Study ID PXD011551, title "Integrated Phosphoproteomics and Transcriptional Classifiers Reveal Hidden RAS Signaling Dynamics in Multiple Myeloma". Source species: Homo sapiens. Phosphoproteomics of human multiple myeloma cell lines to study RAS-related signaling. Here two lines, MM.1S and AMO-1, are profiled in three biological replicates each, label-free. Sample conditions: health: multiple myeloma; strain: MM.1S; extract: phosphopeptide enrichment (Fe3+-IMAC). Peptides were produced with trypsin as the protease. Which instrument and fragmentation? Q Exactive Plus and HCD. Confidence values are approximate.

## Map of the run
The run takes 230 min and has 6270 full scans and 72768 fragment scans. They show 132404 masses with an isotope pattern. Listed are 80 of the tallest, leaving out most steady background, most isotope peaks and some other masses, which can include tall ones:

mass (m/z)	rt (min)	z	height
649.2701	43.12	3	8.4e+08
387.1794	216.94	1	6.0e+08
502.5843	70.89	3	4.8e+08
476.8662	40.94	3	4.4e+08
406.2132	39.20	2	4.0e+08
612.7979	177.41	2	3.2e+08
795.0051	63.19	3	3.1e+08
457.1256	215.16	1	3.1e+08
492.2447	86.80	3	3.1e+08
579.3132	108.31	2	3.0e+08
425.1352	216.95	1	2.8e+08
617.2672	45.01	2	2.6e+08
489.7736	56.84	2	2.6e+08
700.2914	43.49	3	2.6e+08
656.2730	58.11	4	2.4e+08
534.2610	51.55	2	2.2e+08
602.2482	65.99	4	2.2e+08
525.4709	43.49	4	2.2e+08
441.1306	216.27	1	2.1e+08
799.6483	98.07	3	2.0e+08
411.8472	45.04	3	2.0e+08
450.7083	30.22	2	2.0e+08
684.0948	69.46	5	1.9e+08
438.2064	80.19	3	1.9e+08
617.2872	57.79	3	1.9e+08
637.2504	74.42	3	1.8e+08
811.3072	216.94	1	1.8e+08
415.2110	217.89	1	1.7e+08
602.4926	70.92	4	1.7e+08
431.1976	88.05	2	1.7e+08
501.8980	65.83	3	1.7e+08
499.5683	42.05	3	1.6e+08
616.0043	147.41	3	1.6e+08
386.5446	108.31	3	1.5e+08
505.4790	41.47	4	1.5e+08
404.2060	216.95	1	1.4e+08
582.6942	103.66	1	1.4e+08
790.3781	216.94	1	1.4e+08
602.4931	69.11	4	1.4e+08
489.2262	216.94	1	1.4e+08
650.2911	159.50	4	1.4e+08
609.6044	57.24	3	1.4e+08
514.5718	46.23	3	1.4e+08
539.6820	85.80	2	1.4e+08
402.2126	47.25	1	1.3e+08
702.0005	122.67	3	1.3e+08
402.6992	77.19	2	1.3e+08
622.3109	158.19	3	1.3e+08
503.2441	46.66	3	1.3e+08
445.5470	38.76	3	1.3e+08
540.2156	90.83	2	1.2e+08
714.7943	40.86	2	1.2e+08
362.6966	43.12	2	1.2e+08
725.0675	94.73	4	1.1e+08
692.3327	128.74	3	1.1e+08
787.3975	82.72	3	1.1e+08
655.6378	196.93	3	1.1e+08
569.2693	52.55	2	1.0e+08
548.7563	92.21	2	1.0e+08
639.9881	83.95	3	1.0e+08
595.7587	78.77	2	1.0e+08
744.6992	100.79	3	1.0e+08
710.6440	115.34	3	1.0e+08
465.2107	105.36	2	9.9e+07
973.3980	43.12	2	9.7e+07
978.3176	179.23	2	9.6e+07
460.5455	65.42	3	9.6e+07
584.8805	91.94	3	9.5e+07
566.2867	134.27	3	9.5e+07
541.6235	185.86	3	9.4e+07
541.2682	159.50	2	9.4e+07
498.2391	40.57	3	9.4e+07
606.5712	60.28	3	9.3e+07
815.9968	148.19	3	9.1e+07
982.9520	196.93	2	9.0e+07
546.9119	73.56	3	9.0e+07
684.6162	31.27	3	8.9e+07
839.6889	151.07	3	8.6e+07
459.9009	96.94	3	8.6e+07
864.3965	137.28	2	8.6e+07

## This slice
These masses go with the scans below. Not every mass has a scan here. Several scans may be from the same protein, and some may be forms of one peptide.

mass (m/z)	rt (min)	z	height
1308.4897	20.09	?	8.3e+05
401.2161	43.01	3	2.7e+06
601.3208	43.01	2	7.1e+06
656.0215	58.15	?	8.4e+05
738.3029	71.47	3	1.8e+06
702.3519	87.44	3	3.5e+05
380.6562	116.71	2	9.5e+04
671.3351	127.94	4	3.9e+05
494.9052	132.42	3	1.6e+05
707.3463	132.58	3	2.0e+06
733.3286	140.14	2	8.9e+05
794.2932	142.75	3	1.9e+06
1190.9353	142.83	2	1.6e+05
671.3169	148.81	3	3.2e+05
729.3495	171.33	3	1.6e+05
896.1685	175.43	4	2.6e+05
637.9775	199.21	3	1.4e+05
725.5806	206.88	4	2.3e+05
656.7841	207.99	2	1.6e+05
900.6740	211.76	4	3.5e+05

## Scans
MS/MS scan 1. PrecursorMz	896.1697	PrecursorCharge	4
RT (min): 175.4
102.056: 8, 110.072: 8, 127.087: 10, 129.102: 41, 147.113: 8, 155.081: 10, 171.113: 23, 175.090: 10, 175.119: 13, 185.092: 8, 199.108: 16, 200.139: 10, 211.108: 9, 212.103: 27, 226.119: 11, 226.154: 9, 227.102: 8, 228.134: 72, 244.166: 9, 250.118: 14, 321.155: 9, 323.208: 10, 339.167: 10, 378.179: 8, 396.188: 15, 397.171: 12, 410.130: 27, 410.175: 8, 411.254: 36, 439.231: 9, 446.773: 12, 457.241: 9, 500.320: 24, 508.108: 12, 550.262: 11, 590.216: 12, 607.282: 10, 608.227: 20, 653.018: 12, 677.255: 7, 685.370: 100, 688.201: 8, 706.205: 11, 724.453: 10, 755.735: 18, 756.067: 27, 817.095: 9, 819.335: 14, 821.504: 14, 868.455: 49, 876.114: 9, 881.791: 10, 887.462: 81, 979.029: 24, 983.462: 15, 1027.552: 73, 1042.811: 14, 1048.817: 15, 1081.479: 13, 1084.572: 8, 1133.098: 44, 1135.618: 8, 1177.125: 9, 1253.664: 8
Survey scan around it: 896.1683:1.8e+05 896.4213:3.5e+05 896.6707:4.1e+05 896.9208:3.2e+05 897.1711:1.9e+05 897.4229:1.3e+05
Match: (pyro)-QNS(ph)DPTSEGPGPSPNPPAWVRPDNEAPPKVPQR
Confidence in the match: 90%
From: Misshapen-like kinase 1 (MINK1, Q8N4C8)
Peak identities: {"175.12": "y1", "724.45": "y6", "821.50": "y7", "411.25": "y7 2+", "446.77": "y8 2+", "1135.62": "y10", "979.03": "y17 2+", "653.02": "y17 3+", "1027.55": "y18 2+", "685.37": "y18 3+", "1084.57": "y19 2+", "1133.10": "y20 2+", "755.74": "y20 3+", "817.10": "y22 3+", "868.46": "y24 3+", "887.46": "y25 3+", "508.11": "b4", "706.21": "b6", "410.13": "b4-H3PO4", "608.23": "b6-H3PO4", "688.20": "b6-H2O", "127.09": "int(GP-CO)", "155.08": "int(GP)", "171.11": "int(PT-CO)", "185.09": "int(PS)", "199.11": "int(PT)", "212.10": "int(PN)", "226.12": "int(PQ)", "226.15": "int(PK)", "323.21": "int(PPK)", "339.17": "int(PGPS)", "396.19": "int(PSPN)", "550.26": "int(PGPSPN)", "102.06": "imm E", "756.07": "y20 3+ isotope"}

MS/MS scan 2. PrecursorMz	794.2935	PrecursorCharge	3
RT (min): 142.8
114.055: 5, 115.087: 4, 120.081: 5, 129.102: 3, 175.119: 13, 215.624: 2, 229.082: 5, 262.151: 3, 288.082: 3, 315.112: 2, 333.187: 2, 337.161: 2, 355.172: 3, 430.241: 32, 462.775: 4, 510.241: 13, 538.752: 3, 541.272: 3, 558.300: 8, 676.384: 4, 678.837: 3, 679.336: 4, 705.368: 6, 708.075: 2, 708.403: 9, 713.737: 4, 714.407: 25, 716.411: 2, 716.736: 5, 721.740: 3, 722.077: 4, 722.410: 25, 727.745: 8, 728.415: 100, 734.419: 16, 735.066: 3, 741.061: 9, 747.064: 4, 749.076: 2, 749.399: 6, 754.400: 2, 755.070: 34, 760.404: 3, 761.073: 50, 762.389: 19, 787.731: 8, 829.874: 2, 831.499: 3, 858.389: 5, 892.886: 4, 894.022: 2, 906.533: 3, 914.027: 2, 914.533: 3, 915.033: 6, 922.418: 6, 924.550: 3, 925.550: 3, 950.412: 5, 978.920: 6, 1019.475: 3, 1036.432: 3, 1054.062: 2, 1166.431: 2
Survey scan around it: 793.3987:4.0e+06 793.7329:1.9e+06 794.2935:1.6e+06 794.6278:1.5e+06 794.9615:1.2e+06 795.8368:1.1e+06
Match: (ac)-ADGDS(ph)GS(ph)ERGGGGGPC(cam)GFQPASR
Confidence in the match: 99%
From: Transcriptional regulator protein Pur-beta (PURB, Q96QR8)
Peak identities: {"175.12": "y1", "262.15": "y2", "333.19": "y3", "430.24": "y4", "215.62": "y4 2+", "558.30": "y5", "705.37": "y6", "762.39": "y7", "922.42": "y8", "1019.48": "y9", "510.24": "y9 2+", "538.75": "y10 2+", "114.06": "b1", "229.08": "b2", "541.27": "y5-NH3", "829.87": "y17-H3PO4 2+", "858.39": "y18-H3PO4 2+", "288.08": "int(DGD)", "315.11": "int(GPC(cam))", "120.08": "imm F"}

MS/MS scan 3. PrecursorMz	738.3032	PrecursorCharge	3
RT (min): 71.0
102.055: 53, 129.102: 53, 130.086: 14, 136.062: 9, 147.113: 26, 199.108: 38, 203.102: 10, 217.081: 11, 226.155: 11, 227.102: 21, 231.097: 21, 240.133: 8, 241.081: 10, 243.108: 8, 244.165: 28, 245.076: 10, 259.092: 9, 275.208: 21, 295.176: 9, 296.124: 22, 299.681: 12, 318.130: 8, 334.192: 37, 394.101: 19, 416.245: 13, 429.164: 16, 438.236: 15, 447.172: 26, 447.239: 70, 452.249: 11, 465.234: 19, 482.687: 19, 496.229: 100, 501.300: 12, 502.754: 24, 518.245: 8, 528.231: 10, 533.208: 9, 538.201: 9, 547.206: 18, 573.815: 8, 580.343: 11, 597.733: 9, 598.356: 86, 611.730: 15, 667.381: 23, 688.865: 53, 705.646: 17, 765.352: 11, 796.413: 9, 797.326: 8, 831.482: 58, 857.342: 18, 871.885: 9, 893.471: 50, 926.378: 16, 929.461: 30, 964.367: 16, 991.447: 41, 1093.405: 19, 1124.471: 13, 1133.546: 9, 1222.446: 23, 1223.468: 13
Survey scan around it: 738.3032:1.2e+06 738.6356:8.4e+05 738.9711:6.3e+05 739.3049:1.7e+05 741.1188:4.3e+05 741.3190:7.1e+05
Match: TPS(ph)PKEEDEEPES(ph)PPEKK
Confidence in the match: 95%
From: Nuclear ubiquitous casein and cyclin-dependent kinase substrate 1 (NUCKS1, Q9H1E3)
Peak identities: {"147.11": "y1", "275.21": "y2", "501.30": "y4", "598.36": "y5", "299.68": "y5 2+", "765.35": "y6", "991.45": "y8", "496.23": "y8 2+", "199.11": "b2", "964.37": "b8", "482.69": "b8 2+", "1093.41": "b9", "547.21": "b9 2+", "1222.45": "b10", "611.73": "b10 2+", "129.10": "y1-H2O", "130.09": "y1-NH3", "580.34": "y5-H2O", "667.38": "y6-H3PO4", "334.19": "y6-H3PO4 2+", "796.41": "y7-H3PO4", "893.47": "y8-H3PO4", "447.24": "y8-H3PO4 2+", "538.20": "b9-H2O 2+", "1124.47": "b10-H3PO4", "705.65": "precursor-H3PO4 3+", "217.08": "int(ED-CO)", "226.16": "int(PK)", "227.10": "int(EP)", "231.10": "int(EE-CO)", "241.08": "int(EE-H2O)", "245.08": "int(ED)", "259.09": "int(EE)", "394.10": "int(PES(ph))", "452.25": "int(PPEK)", "102.06": "imm E"}

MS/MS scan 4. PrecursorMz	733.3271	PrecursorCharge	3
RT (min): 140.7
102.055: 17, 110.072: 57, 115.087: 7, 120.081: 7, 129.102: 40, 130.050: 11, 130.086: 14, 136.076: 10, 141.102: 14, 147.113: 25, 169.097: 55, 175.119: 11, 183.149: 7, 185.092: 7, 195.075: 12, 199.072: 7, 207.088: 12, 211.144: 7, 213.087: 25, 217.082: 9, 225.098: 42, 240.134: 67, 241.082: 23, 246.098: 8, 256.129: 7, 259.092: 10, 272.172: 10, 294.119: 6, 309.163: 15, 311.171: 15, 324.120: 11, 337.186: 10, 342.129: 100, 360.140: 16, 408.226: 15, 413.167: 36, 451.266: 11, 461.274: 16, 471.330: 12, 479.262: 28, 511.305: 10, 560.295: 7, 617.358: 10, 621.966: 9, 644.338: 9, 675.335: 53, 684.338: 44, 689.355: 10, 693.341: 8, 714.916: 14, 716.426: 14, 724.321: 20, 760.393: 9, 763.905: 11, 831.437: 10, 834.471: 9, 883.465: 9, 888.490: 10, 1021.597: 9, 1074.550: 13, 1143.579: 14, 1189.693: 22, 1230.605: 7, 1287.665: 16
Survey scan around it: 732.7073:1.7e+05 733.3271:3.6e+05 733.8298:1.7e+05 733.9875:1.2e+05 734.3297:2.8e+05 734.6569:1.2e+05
Match: VSSPLPS(ph)PSAM(ox)TDAANSQAAAK as its M+1 isotope
Confidence in the match: 20%
Not ruled out: VS(ph)SPLPSPSAM(ox)TDAANSQAAAK as its M+1 isotope, probability 15%; VSSPLPSPSAM(ox)T(ph)DAANSQAAAK as its M+1 isotope, probability 15%; VSS(ph)PLPSPSAM(ox)TDAANSQAAAK as its M+1 isotope, probability 5%
From: Transcriptional repressor p66-beta (GATAD2B, Q8WXI9), if the peptide is right
Peak identities (best match): {"147.11": "y1", "689.36": "y7", "760.39": "y8", "831.44": "y9", "129.10": "y1-H2O", "130.09": "y1-NH3", "169.10": "b2-H2O", "256.13": "b3-H2O"}

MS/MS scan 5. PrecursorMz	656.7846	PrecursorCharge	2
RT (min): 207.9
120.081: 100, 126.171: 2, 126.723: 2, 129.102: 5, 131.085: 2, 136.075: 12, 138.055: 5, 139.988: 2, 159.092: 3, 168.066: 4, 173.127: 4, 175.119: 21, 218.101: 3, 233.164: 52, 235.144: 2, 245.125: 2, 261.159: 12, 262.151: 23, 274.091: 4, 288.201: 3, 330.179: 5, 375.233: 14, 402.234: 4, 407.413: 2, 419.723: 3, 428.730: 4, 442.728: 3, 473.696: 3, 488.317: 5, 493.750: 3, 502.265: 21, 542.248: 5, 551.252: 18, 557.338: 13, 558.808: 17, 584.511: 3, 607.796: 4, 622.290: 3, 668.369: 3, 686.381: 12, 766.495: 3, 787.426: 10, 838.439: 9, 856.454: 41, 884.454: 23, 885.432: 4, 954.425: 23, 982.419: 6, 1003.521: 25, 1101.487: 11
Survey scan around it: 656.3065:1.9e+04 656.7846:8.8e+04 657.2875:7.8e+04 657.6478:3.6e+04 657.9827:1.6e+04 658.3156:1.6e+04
Match: IFS(ph)TES(ph)LLSR
Confidence in the match: 98%
From: Lymphocyte transmembrane adapter 1 (LAX1, Q8IWV1)
Peak identities: {"175.12": "y1", "262.15": "y2", "375.23": "y3", "488.32": "y4", "261.16": "b2", "245.13": "y2-NH3", "557.34": "y5-H3PO4", "686.38": "y6-H3PO4", "787.43": "y7-H3PO4", "954.43": "y8-H3PO4", "1101.49": "y9-H3PO4", "551.25": "y9-H3PO4 2+", "330.18": "b3-H3PO4", "233.16": "a2", "607.80": "precursor-H3PO4 2+", "120.08": "imm F"}

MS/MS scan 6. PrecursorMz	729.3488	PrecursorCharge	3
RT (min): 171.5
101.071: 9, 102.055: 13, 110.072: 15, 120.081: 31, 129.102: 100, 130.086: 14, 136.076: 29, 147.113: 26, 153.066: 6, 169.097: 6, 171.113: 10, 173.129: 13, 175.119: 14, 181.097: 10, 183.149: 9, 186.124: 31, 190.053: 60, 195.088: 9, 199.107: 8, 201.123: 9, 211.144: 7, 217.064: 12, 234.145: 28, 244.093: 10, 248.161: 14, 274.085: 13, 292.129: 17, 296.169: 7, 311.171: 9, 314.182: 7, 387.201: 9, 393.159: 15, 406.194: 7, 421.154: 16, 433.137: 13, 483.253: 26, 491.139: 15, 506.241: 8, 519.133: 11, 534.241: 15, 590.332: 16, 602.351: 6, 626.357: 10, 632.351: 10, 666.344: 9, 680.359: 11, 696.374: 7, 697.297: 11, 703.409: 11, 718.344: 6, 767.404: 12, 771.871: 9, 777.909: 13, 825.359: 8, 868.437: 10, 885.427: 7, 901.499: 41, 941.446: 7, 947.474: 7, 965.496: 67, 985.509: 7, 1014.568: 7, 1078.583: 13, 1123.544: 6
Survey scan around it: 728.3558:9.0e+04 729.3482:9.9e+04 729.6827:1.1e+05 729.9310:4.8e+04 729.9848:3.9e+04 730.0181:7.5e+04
Match: M(ox)S(ph)GFIYQGKLPTTGM(ox)TITK
Confidence in the match: 99%
From: Rho guanine nucleotide exchange factor 7 (ARHGEF7, Q14155)
Peak identities: {"147.11": "y1", "248.16": "y2", "666.34": "y6", "767.40": "y7", "868.44": "y8", "965.50": "y9", "483.25": "y9 2+", "1078.58": "y10", "632.35": "y12 2+", "696.37": "y13 2+", "777.91": "y14 2+", "519.13": "b4", "129.10": "y1-H2O", "130.09": "y1-NH3", "602.35": "y6-CH4SO", "901.50": "y9-CH4SO", "947.47": "y9-H2O", "217.06": "b2-H3PO4", "274.09": "b3-H3PO4", "421.15": "b4-H3PO4", "534.24": "b5-H3PO4", "697.30": "b6-H3PO4", "825.36": "b7-H3PO4", "1123.54": "b10-H3PO4", "491.14": "a4", "314.18": "int(QGK)", "101.07": "imm Q", "120.08": "imm F", "136.08": "imm Y"}

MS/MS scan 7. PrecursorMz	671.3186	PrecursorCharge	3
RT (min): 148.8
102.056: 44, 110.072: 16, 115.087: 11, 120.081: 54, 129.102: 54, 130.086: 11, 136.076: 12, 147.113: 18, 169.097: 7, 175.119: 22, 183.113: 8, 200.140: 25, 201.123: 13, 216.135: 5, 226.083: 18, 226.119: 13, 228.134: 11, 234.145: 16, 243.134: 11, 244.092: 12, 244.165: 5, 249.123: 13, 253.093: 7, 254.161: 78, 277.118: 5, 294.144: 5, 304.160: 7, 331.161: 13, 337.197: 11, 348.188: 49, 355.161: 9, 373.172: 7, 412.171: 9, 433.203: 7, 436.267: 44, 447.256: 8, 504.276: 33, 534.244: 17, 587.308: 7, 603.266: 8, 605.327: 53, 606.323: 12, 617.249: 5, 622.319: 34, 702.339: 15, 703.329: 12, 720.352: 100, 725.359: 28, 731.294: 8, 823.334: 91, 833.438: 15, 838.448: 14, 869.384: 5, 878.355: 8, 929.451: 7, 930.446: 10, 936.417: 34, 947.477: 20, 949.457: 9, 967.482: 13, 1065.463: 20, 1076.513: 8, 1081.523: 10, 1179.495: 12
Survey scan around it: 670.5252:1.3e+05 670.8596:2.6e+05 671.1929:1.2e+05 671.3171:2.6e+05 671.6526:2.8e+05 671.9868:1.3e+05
Match: RPT(ph)VSSDLENIDTGVNSK
Confidence in the match: 99%
From: G2/mitotic-specific cyclin-B2 (CCNB2, O95067)
Peak identities: {"147.11": "y1", "234.15": "y2", "348.19": "y3", "447.26": "y4", "504.28": "y5", "605.33": "y6", "720.35": "y7", "833.44": "y8", "947.48": "y9", "1076.51": "y10", "254.16": "b2", "534.24": "b4", "823.33": "b7", "412.17": "b7 2+", "936.42": "b8", "1065.46": "b9", "1179.50": "b10", "129.10": "y1-H2O", "130.09": "y1-NH3", "216.14": "y2-H2O", "331.16": "y3-NH3", "702.34": "y7-H2O", "703.33": "y7-NH3", "930.45": "y9-NH3", "337.20": "b3-H3PO4", "436.27": "b4-H3PO4", "603.27": "b5-H2O", "725.36": "b7-H3PO4", "838.45": "b8-H3PO4", "967.48": "b9-H3PO4", "1081.52": "b10-H3PO4", "200.14": "int(NI-CO)", "226.08": "int(EN-H2O)", "228.13": "int(NI)", "243.13": "int(LE)", "244.09": "int(EN)", "373.17": "int(DTGV)", "102.06": "imm E"}

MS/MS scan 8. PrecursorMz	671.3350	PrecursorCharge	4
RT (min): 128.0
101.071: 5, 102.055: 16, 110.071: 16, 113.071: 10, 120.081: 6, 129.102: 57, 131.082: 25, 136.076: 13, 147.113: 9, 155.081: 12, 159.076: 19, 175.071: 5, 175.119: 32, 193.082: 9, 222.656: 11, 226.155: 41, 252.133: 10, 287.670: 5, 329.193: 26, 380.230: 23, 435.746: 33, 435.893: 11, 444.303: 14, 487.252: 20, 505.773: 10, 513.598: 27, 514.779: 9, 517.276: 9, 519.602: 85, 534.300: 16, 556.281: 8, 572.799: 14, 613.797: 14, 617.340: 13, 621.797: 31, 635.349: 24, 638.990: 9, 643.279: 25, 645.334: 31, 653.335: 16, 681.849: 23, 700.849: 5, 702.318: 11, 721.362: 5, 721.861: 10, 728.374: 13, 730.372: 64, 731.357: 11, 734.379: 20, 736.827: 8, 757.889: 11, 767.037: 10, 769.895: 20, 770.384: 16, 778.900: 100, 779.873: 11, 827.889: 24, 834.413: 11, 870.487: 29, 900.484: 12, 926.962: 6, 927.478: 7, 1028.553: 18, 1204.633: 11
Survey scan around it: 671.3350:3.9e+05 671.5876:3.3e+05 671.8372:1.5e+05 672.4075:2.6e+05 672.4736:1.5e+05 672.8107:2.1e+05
Match: GTPKPPGPPAQPPGPPNAS(ph)SNPDLRR
Confidence in the match: 50%
Not ruled out: GTPKPPGPPAQPPGPPNASS(ph)NPDLRR, probability 40%
From: Misshapen-like kinase 1 (MINK1, Q8N4C8)
Peak identities (best match): {"175.12": "y1", "444.30": "y3", "222.66": "y3 2+", "702.32": "y12 2+", "827.89": "y15 2+", "767.04": "y22 3+", "159.08": "b2", "635.35": "b7", "900.48": "b10", "1028.55": "b11", "514.78": "b11 2+", "556.28": "y10-H3PO4 2+", "653.34": "y12-H3PO4 2+", "681.85": "y13-H3PO4 2+", "730.37": "y14-H3PO4 2+", "778.90": "y15-H3PO4 2+", "617.34": "b7-H2O", "505.77": "b11-H2O 2+", "131.08": "a2", "252.13": "int(PPG)", "380.23": "int(KPPG)", "517.28": "int(PPGPPA)", "101.07": "imm Q"}

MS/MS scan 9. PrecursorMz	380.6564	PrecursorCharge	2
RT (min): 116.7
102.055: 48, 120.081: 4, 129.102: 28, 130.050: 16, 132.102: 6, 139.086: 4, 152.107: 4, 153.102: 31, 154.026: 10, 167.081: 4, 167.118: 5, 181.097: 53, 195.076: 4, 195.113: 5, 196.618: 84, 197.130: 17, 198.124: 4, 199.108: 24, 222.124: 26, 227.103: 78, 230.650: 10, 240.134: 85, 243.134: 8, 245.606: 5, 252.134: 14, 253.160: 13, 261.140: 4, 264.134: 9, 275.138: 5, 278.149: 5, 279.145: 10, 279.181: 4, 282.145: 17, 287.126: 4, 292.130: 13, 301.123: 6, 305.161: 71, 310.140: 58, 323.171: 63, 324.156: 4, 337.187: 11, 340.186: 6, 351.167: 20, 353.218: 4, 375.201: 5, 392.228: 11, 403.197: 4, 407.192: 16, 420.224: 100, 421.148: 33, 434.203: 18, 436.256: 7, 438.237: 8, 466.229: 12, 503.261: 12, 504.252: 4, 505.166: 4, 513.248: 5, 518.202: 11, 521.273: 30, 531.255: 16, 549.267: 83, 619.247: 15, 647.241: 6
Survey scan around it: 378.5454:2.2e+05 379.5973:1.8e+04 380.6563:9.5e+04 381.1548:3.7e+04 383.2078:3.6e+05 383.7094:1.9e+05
Match: not identified

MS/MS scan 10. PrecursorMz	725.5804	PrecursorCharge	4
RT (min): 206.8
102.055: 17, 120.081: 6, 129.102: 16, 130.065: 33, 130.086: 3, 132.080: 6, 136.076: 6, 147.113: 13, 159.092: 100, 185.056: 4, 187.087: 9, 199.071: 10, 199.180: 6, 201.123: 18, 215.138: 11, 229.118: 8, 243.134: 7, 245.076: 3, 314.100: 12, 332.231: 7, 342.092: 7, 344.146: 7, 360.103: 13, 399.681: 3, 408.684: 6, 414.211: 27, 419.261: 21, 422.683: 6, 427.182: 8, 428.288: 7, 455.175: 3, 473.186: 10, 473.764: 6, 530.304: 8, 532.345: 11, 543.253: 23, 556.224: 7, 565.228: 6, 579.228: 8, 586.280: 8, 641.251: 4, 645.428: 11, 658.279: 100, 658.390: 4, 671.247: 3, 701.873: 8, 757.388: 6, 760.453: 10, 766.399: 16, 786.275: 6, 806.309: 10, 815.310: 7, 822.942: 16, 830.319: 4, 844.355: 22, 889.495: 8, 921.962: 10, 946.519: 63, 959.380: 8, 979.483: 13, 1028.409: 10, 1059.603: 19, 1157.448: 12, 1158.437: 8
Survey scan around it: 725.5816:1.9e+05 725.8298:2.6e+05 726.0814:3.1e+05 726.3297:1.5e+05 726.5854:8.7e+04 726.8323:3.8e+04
Match: RAADEDWDS(ph)ELEDDLLGEDLLSGKK
Confidence in the match: 99%
From: RNA-binding protein 33 (RBM33, Q96EV2)
Peak identities: {"147.11": "y1", "332.23": "y3", "419.26": "y4", "532.35": "y5", "645.43": "y6", "760.45": "y7", "889.50": "y8", "946.52": "y9", "473.76": "y9 2+", "1059.60": "y10", "530.30": "y10 2+", "701.87": "y13 2+", "766.40": "y14 2+", "822.94": "y15 2+", "414.21": "b4", "543.25": "b5", "658.28": "b6", "844.36": "b7", "422.68": "b7 2+", "959.38": "b8", "129.10": "y1-H2O", "130.09": "y1-NH3", "757.39": "y14-H2O 2+", "921.96": "y17-H3PO4 2+", "979.48": "y18-H3PO4 2+", "641.25": "b6-NH3", "1028.41": "b9-H3PO4", "1157.45": "b10-H3PO4", "579.23": "b10-H3PO4 2+", "815.31": "b14-H3PO4 2+", "201.12": "int(LS)", "215.14": "int(EL-CO)", "229.12": "int(DL)", "243.13": "int(EL)", "245.08": "int(DE)", "342.09": "int(DED-H2O)", "344.15": "int(DDL)", "360.10": "int(DED)", "473.19": "int(LEDD)", "102.06": "imm E", "159.09": "imm W"}

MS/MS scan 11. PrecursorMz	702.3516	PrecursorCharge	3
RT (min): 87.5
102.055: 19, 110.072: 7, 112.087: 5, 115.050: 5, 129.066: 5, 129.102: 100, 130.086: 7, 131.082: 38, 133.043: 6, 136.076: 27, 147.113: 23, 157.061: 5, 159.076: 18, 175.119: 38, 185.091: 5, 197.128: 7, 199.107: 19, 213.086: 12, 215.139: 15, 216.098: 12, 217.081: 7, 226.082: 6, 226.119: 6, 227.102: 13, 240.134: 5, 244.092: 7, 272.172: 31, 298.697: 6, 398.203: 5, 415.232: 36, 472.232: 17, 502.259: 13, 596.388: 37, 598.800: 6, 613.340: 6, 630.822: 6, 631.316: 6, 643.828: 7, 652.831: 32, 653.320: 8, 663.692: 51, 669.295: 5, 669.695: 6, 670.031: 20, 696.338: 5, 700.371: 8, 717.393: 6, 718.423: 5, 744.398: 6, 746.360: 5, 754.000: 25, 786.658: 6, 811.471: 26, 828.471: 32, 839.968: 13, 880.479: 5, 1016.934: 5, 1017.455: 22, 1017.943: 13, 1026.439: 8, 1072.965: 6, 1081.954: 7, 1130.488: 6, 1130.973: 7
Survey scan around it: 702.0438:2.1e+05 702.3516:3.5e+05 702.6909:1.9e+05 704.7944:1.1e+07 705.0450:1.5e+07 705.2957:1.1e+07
Match: NRVGVSSKPDSS(ph)PVLSPGNK
Confidence in the match: 70%
Not ruled out: NRVGVSSKPDS(ph)SPVLSPGNK, probability 15%
From: Misshapen-like kinase 1 (MINK1, Q8N4C8)
Peak identities (best match): {"147.11": "y1", "131.08": "y2 2+", "415.23": "y4", "502.26": "y5", "811.47": "y8", "613.34": "b6", "700.37": "b7", "828.47": "b8", "129.10": "y1-H2O", "130.09": "y1-NH3", "398.20": "y4-NH3", "880.48": "y9-H3PO4", "598.80": "b12-H3PO4 2+", "669.70": "precursor-H3PO4 3+", "696.34": "precursor-H2O 3+", "112.09": "imm R-NH3"}

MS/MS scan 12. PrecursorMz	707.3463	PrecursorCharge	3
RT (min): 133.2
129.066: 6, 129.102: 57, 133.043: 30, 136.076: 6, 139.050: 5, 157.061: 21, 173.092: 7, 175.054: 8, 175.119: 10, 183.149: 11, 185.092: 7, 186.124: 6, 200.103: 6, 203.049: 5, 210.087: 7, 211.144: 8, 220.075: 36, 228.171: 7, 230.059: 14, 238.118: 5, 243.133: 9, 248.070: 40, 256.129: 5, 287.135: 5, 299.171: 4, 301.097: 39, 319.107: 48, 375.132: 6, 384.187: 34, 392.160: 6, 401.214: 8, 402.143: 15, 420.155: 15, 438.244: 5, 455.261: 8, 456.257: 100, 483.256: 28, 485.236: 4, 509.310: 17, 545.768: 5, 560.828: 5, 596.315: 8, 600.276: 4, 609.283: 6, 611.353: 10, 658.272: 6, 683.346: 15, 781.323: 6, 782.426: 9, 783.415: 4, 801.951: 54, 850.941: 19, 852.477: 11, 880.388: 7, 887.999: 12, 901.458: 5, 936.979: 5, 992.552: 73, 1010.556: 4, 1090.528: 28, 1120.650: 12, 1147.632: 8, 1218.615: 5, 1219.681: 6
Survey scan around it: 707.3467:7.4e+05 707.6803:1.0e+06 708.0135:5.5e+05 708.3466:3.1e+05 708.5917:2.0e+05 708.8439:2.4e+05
Match: C(cam)SATPSAQVKPIVSAS(ph)PPSR
Confidence in the match: 95%
From: RNA-binding protein 33 (RBM33, Q96EV2)
Peak identities: {"175.12": "y1", "456.26": "y4", "781.32": "y7", "880.39": "y8", "1090.53": "y10", "545.77": "y10 2+", "1218.62": "y11", "850.94": "y16 2+", "901.46": "y17 2+", "936.98": "y18 2+", "248.07": "b2", "319.11": "b3", "420.16": "b4", "438.24": "y4-H2O", "596.32": "y6-H3PO4", "683.35": "y7-H3PO4", "992.55": "y10-H3PO4", "1120.65": "y11-H3PO4", "560.83": "y11-H3PO4 2+", "801.95": "y16-H3PO4 2+", "852.48": "y17-H3PO4 2+", "888.00": "y18-H3PO4 2+", "230.06": "b2-H2O", "301.10": "b3-H2O", "402.14": "b4-H2O", "133.04": "a1", "220.08": "a2", "392.16": "a4", "173.09": "int(AT)", "183.15": "int(PI-CO)", "185.09": "int(PS)", "200.10": "int(AQ)", "211.14": "int(PI)", "228.17": "int(VK)", "238.12": "int(PSA-H2O)", "256.13": "int(PSA)", "287.14": "int(SAQ)", "299.17": "int(AQV)", "384.19": "int(PSAQ)", "483.26": "int(PSAQV)", "611.35": "int(PSAQVK)"}

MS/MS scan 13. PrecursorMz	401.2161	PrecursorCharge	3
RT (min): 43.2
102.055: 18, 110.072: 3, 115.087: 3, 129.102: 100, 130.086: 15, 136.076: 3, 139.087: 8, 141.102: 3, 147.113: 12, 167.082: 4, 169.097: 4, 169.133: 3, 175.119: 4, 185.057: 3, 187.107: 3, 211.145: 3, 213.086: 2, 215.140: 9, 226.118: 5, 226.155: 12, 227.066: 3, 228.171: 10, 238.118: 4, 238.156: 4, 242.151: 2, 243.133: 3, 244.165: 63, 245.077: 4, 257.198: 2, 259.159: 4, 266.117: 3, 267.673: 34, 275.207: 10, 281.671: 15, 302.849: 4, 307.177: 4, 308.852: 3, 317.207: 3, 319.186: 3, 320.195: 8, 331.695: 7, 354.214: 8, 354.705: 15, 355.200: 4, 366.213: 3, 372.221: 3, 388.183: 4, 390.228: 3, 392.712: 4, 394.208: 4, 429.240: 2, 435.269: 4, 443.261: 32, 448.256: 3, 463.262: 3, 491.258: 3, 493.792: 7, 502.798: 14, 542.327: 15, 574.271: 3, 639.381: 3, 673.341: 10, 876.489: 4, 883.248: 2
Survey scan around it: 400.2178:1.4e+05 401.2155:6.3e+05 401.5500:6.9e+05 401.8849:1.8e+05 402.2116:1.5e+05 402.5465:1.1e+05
Match: VKPAS(ph)PVAQPK
Confidence in the match: 99%
From: RNA-binding protein 33 (RBM33, Q96EV2)
Peak identities: {"147.11": "y1", "244.17": "y2", "372.22": "y3", "443.26": "y4", "542.33": "y5", "639.38": "y6", "320.20": "y6 2+", "228.17": "b2", "129.10": "y1-H2O", "130.09": "y1-NH3", "226.16": "y2-H2O", "354.21": "y3-H2O", "355.20": "y3-NH3", "354.71": "y7-H3PO4 2+", "390.23": "y8-H3PO4 2+", "876.49": "y9-H3PO4", "502.80": "y10-H3PO4 2+", "211.15": "b2-NH3", "281.67": "b6-H3PO4 2+"}

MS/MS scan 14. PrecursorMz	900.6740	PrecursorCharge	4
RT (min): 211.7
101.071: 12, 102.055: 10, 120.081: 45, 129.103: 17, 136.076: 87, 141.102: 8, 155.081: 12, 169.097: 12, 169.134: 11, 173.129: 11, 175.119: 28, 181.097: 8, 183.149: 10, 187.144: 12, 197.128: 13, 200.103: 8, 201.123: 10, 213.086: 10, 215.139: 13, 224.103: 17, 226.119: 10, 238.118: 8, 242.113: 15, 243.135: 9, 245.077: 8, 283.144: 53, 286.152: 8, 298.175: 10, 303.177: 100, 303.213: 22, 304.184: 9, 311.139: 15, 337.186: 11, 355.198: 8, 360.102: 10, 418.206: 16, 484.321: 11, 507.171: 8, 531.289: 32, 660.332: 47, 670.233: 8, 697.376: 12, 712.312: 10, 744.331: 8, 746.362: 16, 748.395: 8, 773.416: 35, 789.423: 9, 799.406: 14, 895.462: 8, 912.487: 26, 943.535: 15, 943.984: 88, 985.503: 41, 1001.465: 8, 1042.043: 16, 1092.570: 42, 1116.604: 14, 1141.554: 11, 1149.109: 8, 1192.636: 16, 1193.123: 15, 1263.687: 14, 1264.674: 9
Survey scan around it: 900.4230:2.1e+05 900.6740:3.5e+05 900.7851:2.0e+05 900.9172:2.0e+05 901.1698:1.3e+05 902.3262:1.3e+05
Match: YFDDEFTAQSITIT(ph)PPDRYDSLGLLELDQR as its M+1 isotope
Confidence in the match: 99%
From: RAC-beta serine/threonine-protein kinase (AKT2, P31751)
Peak identities: {"175.12": "y1", "303.18": "y2", "418.21": "y3", "531.29": "y4", "660.33": "y5", "773.42": "y6", "943.54": "y8", "789.42": "y13 2+", "895.46": "y15 2+", "943.98": "y16 2+", "1141.55": "y19 2+", "311.14": "b2", "670.23": "b5", "286.15": "y2-NH3", "985.50": "y17-H3PO4 2+", "1042.04": "y18-H3PO4 2+", "1092.57": "y19-H3PO4 2+", "1149.11": "y20-H3PO4 2+", "1192.64": "y21-H3PO4 2+", "283.14": "a2", "173.13": "int(SI-CO)", "187.14": "int(IT-CO)", "197.13": "int(IT-H2O)", "200.10": "int(AQ)", "201.12": "int(SI)", "213.09": "int(PD)", "215.14": "int(IT)", "243.14": "int(LE)", "245.08": "int(DE)", "360.10": "int(DDE)", "507.17": "int(FDDE)", "744.33": "int(PPDRYD)", "101.07": "imm Q", "102.06": "imm E", "120.08": "imm F", "136.08": "imm Y"}

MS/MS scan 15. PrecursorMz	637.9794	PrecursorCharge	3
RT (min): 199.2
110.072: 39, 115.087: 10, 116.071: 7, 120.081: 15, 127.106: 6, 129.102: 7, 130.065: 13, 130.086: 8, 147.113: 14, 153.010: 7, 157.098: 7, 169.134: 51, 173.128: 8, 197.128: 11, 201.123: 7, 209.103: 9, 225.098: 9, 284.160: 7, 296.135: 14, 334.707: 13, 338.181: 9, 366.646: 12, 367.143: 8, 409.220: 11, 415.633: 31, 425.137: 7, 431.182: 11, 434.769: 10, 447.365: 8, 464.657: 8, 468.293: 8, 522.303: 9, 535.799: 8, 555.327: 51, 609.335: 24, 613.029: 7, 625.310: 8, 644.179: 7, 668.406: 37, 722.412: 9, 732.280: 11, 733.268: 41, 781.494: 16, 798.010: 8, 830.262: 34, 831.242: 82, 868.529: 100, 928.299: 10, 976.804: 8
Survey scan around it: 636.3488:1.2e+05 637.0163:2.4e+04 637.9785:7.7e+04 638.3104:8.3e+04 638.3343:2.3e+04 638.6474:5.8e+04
Match: QNS(ph)HWDPVSLISHALK
Confidence in the match: 90%
From: Mitochondrial fission regulator 2 (MTFR2, Q6P444)
Peak identities: {"147.11": "y1", "468.29": "y4", "555.33": "y5", "668.41": "y6", "334.71": "y6 2+", "781.49": "y7", "868.53": "y8", "434.77": "y8 2+", "129.10": "y1-H2O", "130.09": "y1-NH3", "225.10": "b2-H2O", "830.26": "b6-H2O", "831.24": "b6-NH3", "415.63": "b6-H2O 2+", "928.30": "b7-NH3", "464.66": "b7-NH3 2+", "169.13": "int(PV-CO)", "173.13": "int(SL-CO)", "197.13": "int(PV)", "201.12": "int(SL)", "209.10": "int(HA)", "284.16": "int(PVS)", "296.14": "int(SHA)", "338.18": "int(ISH)", "409.22": "int(ISHA)", "110.07": "imm H"}

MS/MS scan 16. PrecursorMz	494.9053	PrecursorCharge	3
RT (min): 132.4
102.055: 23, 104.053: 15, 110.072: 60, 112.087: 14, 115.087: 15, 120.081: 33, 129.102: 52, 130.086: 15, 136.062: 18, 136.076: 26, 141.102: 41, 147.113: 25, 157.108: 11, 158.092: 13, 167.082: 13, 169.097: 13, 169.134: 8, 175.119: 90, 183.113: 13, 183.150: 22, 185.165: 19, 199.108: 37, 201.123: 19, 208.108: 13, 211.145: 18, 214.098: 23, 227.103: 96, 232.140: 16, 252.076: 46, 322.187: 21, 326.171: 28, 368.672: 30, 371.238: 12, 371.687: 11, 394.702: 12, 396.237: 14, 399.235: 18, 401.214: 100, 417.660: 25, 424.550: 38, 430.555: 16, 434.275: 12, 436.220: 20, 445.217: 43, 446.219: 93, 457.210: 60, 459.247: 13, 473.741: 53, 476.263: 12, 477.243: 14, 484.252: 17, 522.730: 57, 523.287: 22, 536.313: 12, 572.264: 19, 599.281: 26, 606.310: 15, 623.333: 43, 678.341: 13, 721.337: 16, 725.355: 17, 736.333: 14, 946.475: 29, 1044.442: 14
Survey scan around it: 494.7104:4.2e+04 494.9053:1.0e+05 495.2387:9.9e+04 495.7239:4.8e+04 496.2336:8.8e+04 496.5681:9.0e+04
Match: IPEVPLHDT(ph)PER
Confidence in the match: 99%
From: Structure-specific endonuclease subunit EME1 (EME1, Q96AY2)
Peak identities: {"175.12": "y1", "401.21": "y3", "417.66": "y6 2+", "1044.44": "y8", "522.73": "y8 2+", "572.26": "y9 2+", "457.21": "y11 3+", "211.15": "b2", "536.31": "b5", "157.11": "y1-H2O", "158.09": "y1-NH3", "484.25": "y4-H3PO4", "599.28": "y5-H3PO4", "736.33": "y6-H3PO4", "368.67": "y6-H3PO4 2+", "946.48": "y8-H3PO4", "473.74": "y8-H3PO4 2+", "183.15": "a2", "326.17": "int(PEV)", "102.06": "imm E", "110.07": "imm H", "112.09": "imm R-NH3"}

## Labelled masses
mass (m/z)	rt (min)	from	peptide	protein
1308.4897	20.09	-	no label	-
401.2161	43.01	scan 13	VKPAS(ph)PVAQPK	RBM33
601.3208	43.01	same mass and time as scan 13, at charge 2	VKPAS(ph)PVAQPK	RBM33
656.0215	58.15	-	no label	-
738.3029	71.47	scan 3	TPS(ph)PKEEDEEPES(ph)PPEKK	NUCKS1
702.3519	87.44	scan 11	NRVGVSSKPDSS(ph)PVLSPGNK (site uncertain)	MINK1
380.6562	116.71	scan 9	no label	-
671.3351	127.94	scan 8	GTPKPPGPPAQPPGPPNAS(ph)SNPDLRR (site uncertain)	MINK1
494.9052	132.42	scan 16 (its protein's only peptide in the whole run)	IPEVPLHDT(ph)PER	EME1 (rests on one peptide)
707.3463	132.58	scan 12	C(cam)SATPSAQVKPIVSAS(ph)PPSR	RBM33
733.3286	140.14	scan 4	VSSPLPS(ph)PSAM(ox)TDAANSQAAAK as its M+1 isotope (only a guess)	GATAD2B, if the peptide is right
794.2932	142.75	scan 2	(ac)-ADGDS(ph)GS(ph)ERGGGGGPC(cam)GFQPASR	PURB
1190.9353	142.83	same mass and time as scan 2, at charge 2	(ac)-ADGDS(ph)GS(ph)ERGGGGGPC(cam)GFQPASR	PURB
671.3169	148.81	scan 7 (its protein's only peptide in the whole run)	RPT(ph)VSSDLENIDTGVNSK	CCNB2 (rests on one peptide)
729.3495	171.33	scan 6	M(ox)S(ph)GFIYQGKLPTTGM(ox)TITK	ARHGEF7
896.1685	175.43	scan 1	(pyro)-QNS(ph)DPTSEGPGPSPNPPAWVRPDNEAPPKVPQR	MINK1
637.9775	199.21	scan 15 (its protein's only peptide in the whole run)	QNS(ph)HWDPVSLISHALK	MTFR2 (rests on one peptide)
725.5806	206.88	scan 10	RAADEDWDS(ph)ELEDDLLGEDLLSGKK	RBM33
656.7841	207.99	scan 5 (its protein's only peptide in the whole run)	IFS(ph)TES(ph)LLSR	LAX1 (rests on one peptide)
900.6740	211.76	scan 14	YFDDEFTAQSITIT(ph)PPDRYDSLGLLELDQR as its M+1 isotope	AKT2

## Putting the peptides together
- Scans 1, 8 and 11: 3 peptides of Misshapen-like kinase 1 (MINK1, Q8N4C8). These scans cover residues 639-671, 714-739 and 767-786 of its 1332 residues.
- Scans 10, 12 and 13: 3 peptides of RNA-binding protein 33 (RBM33, Q96EV2). These scans cover residues 33-57, 726-745 and 761-771 of its 1170 residues.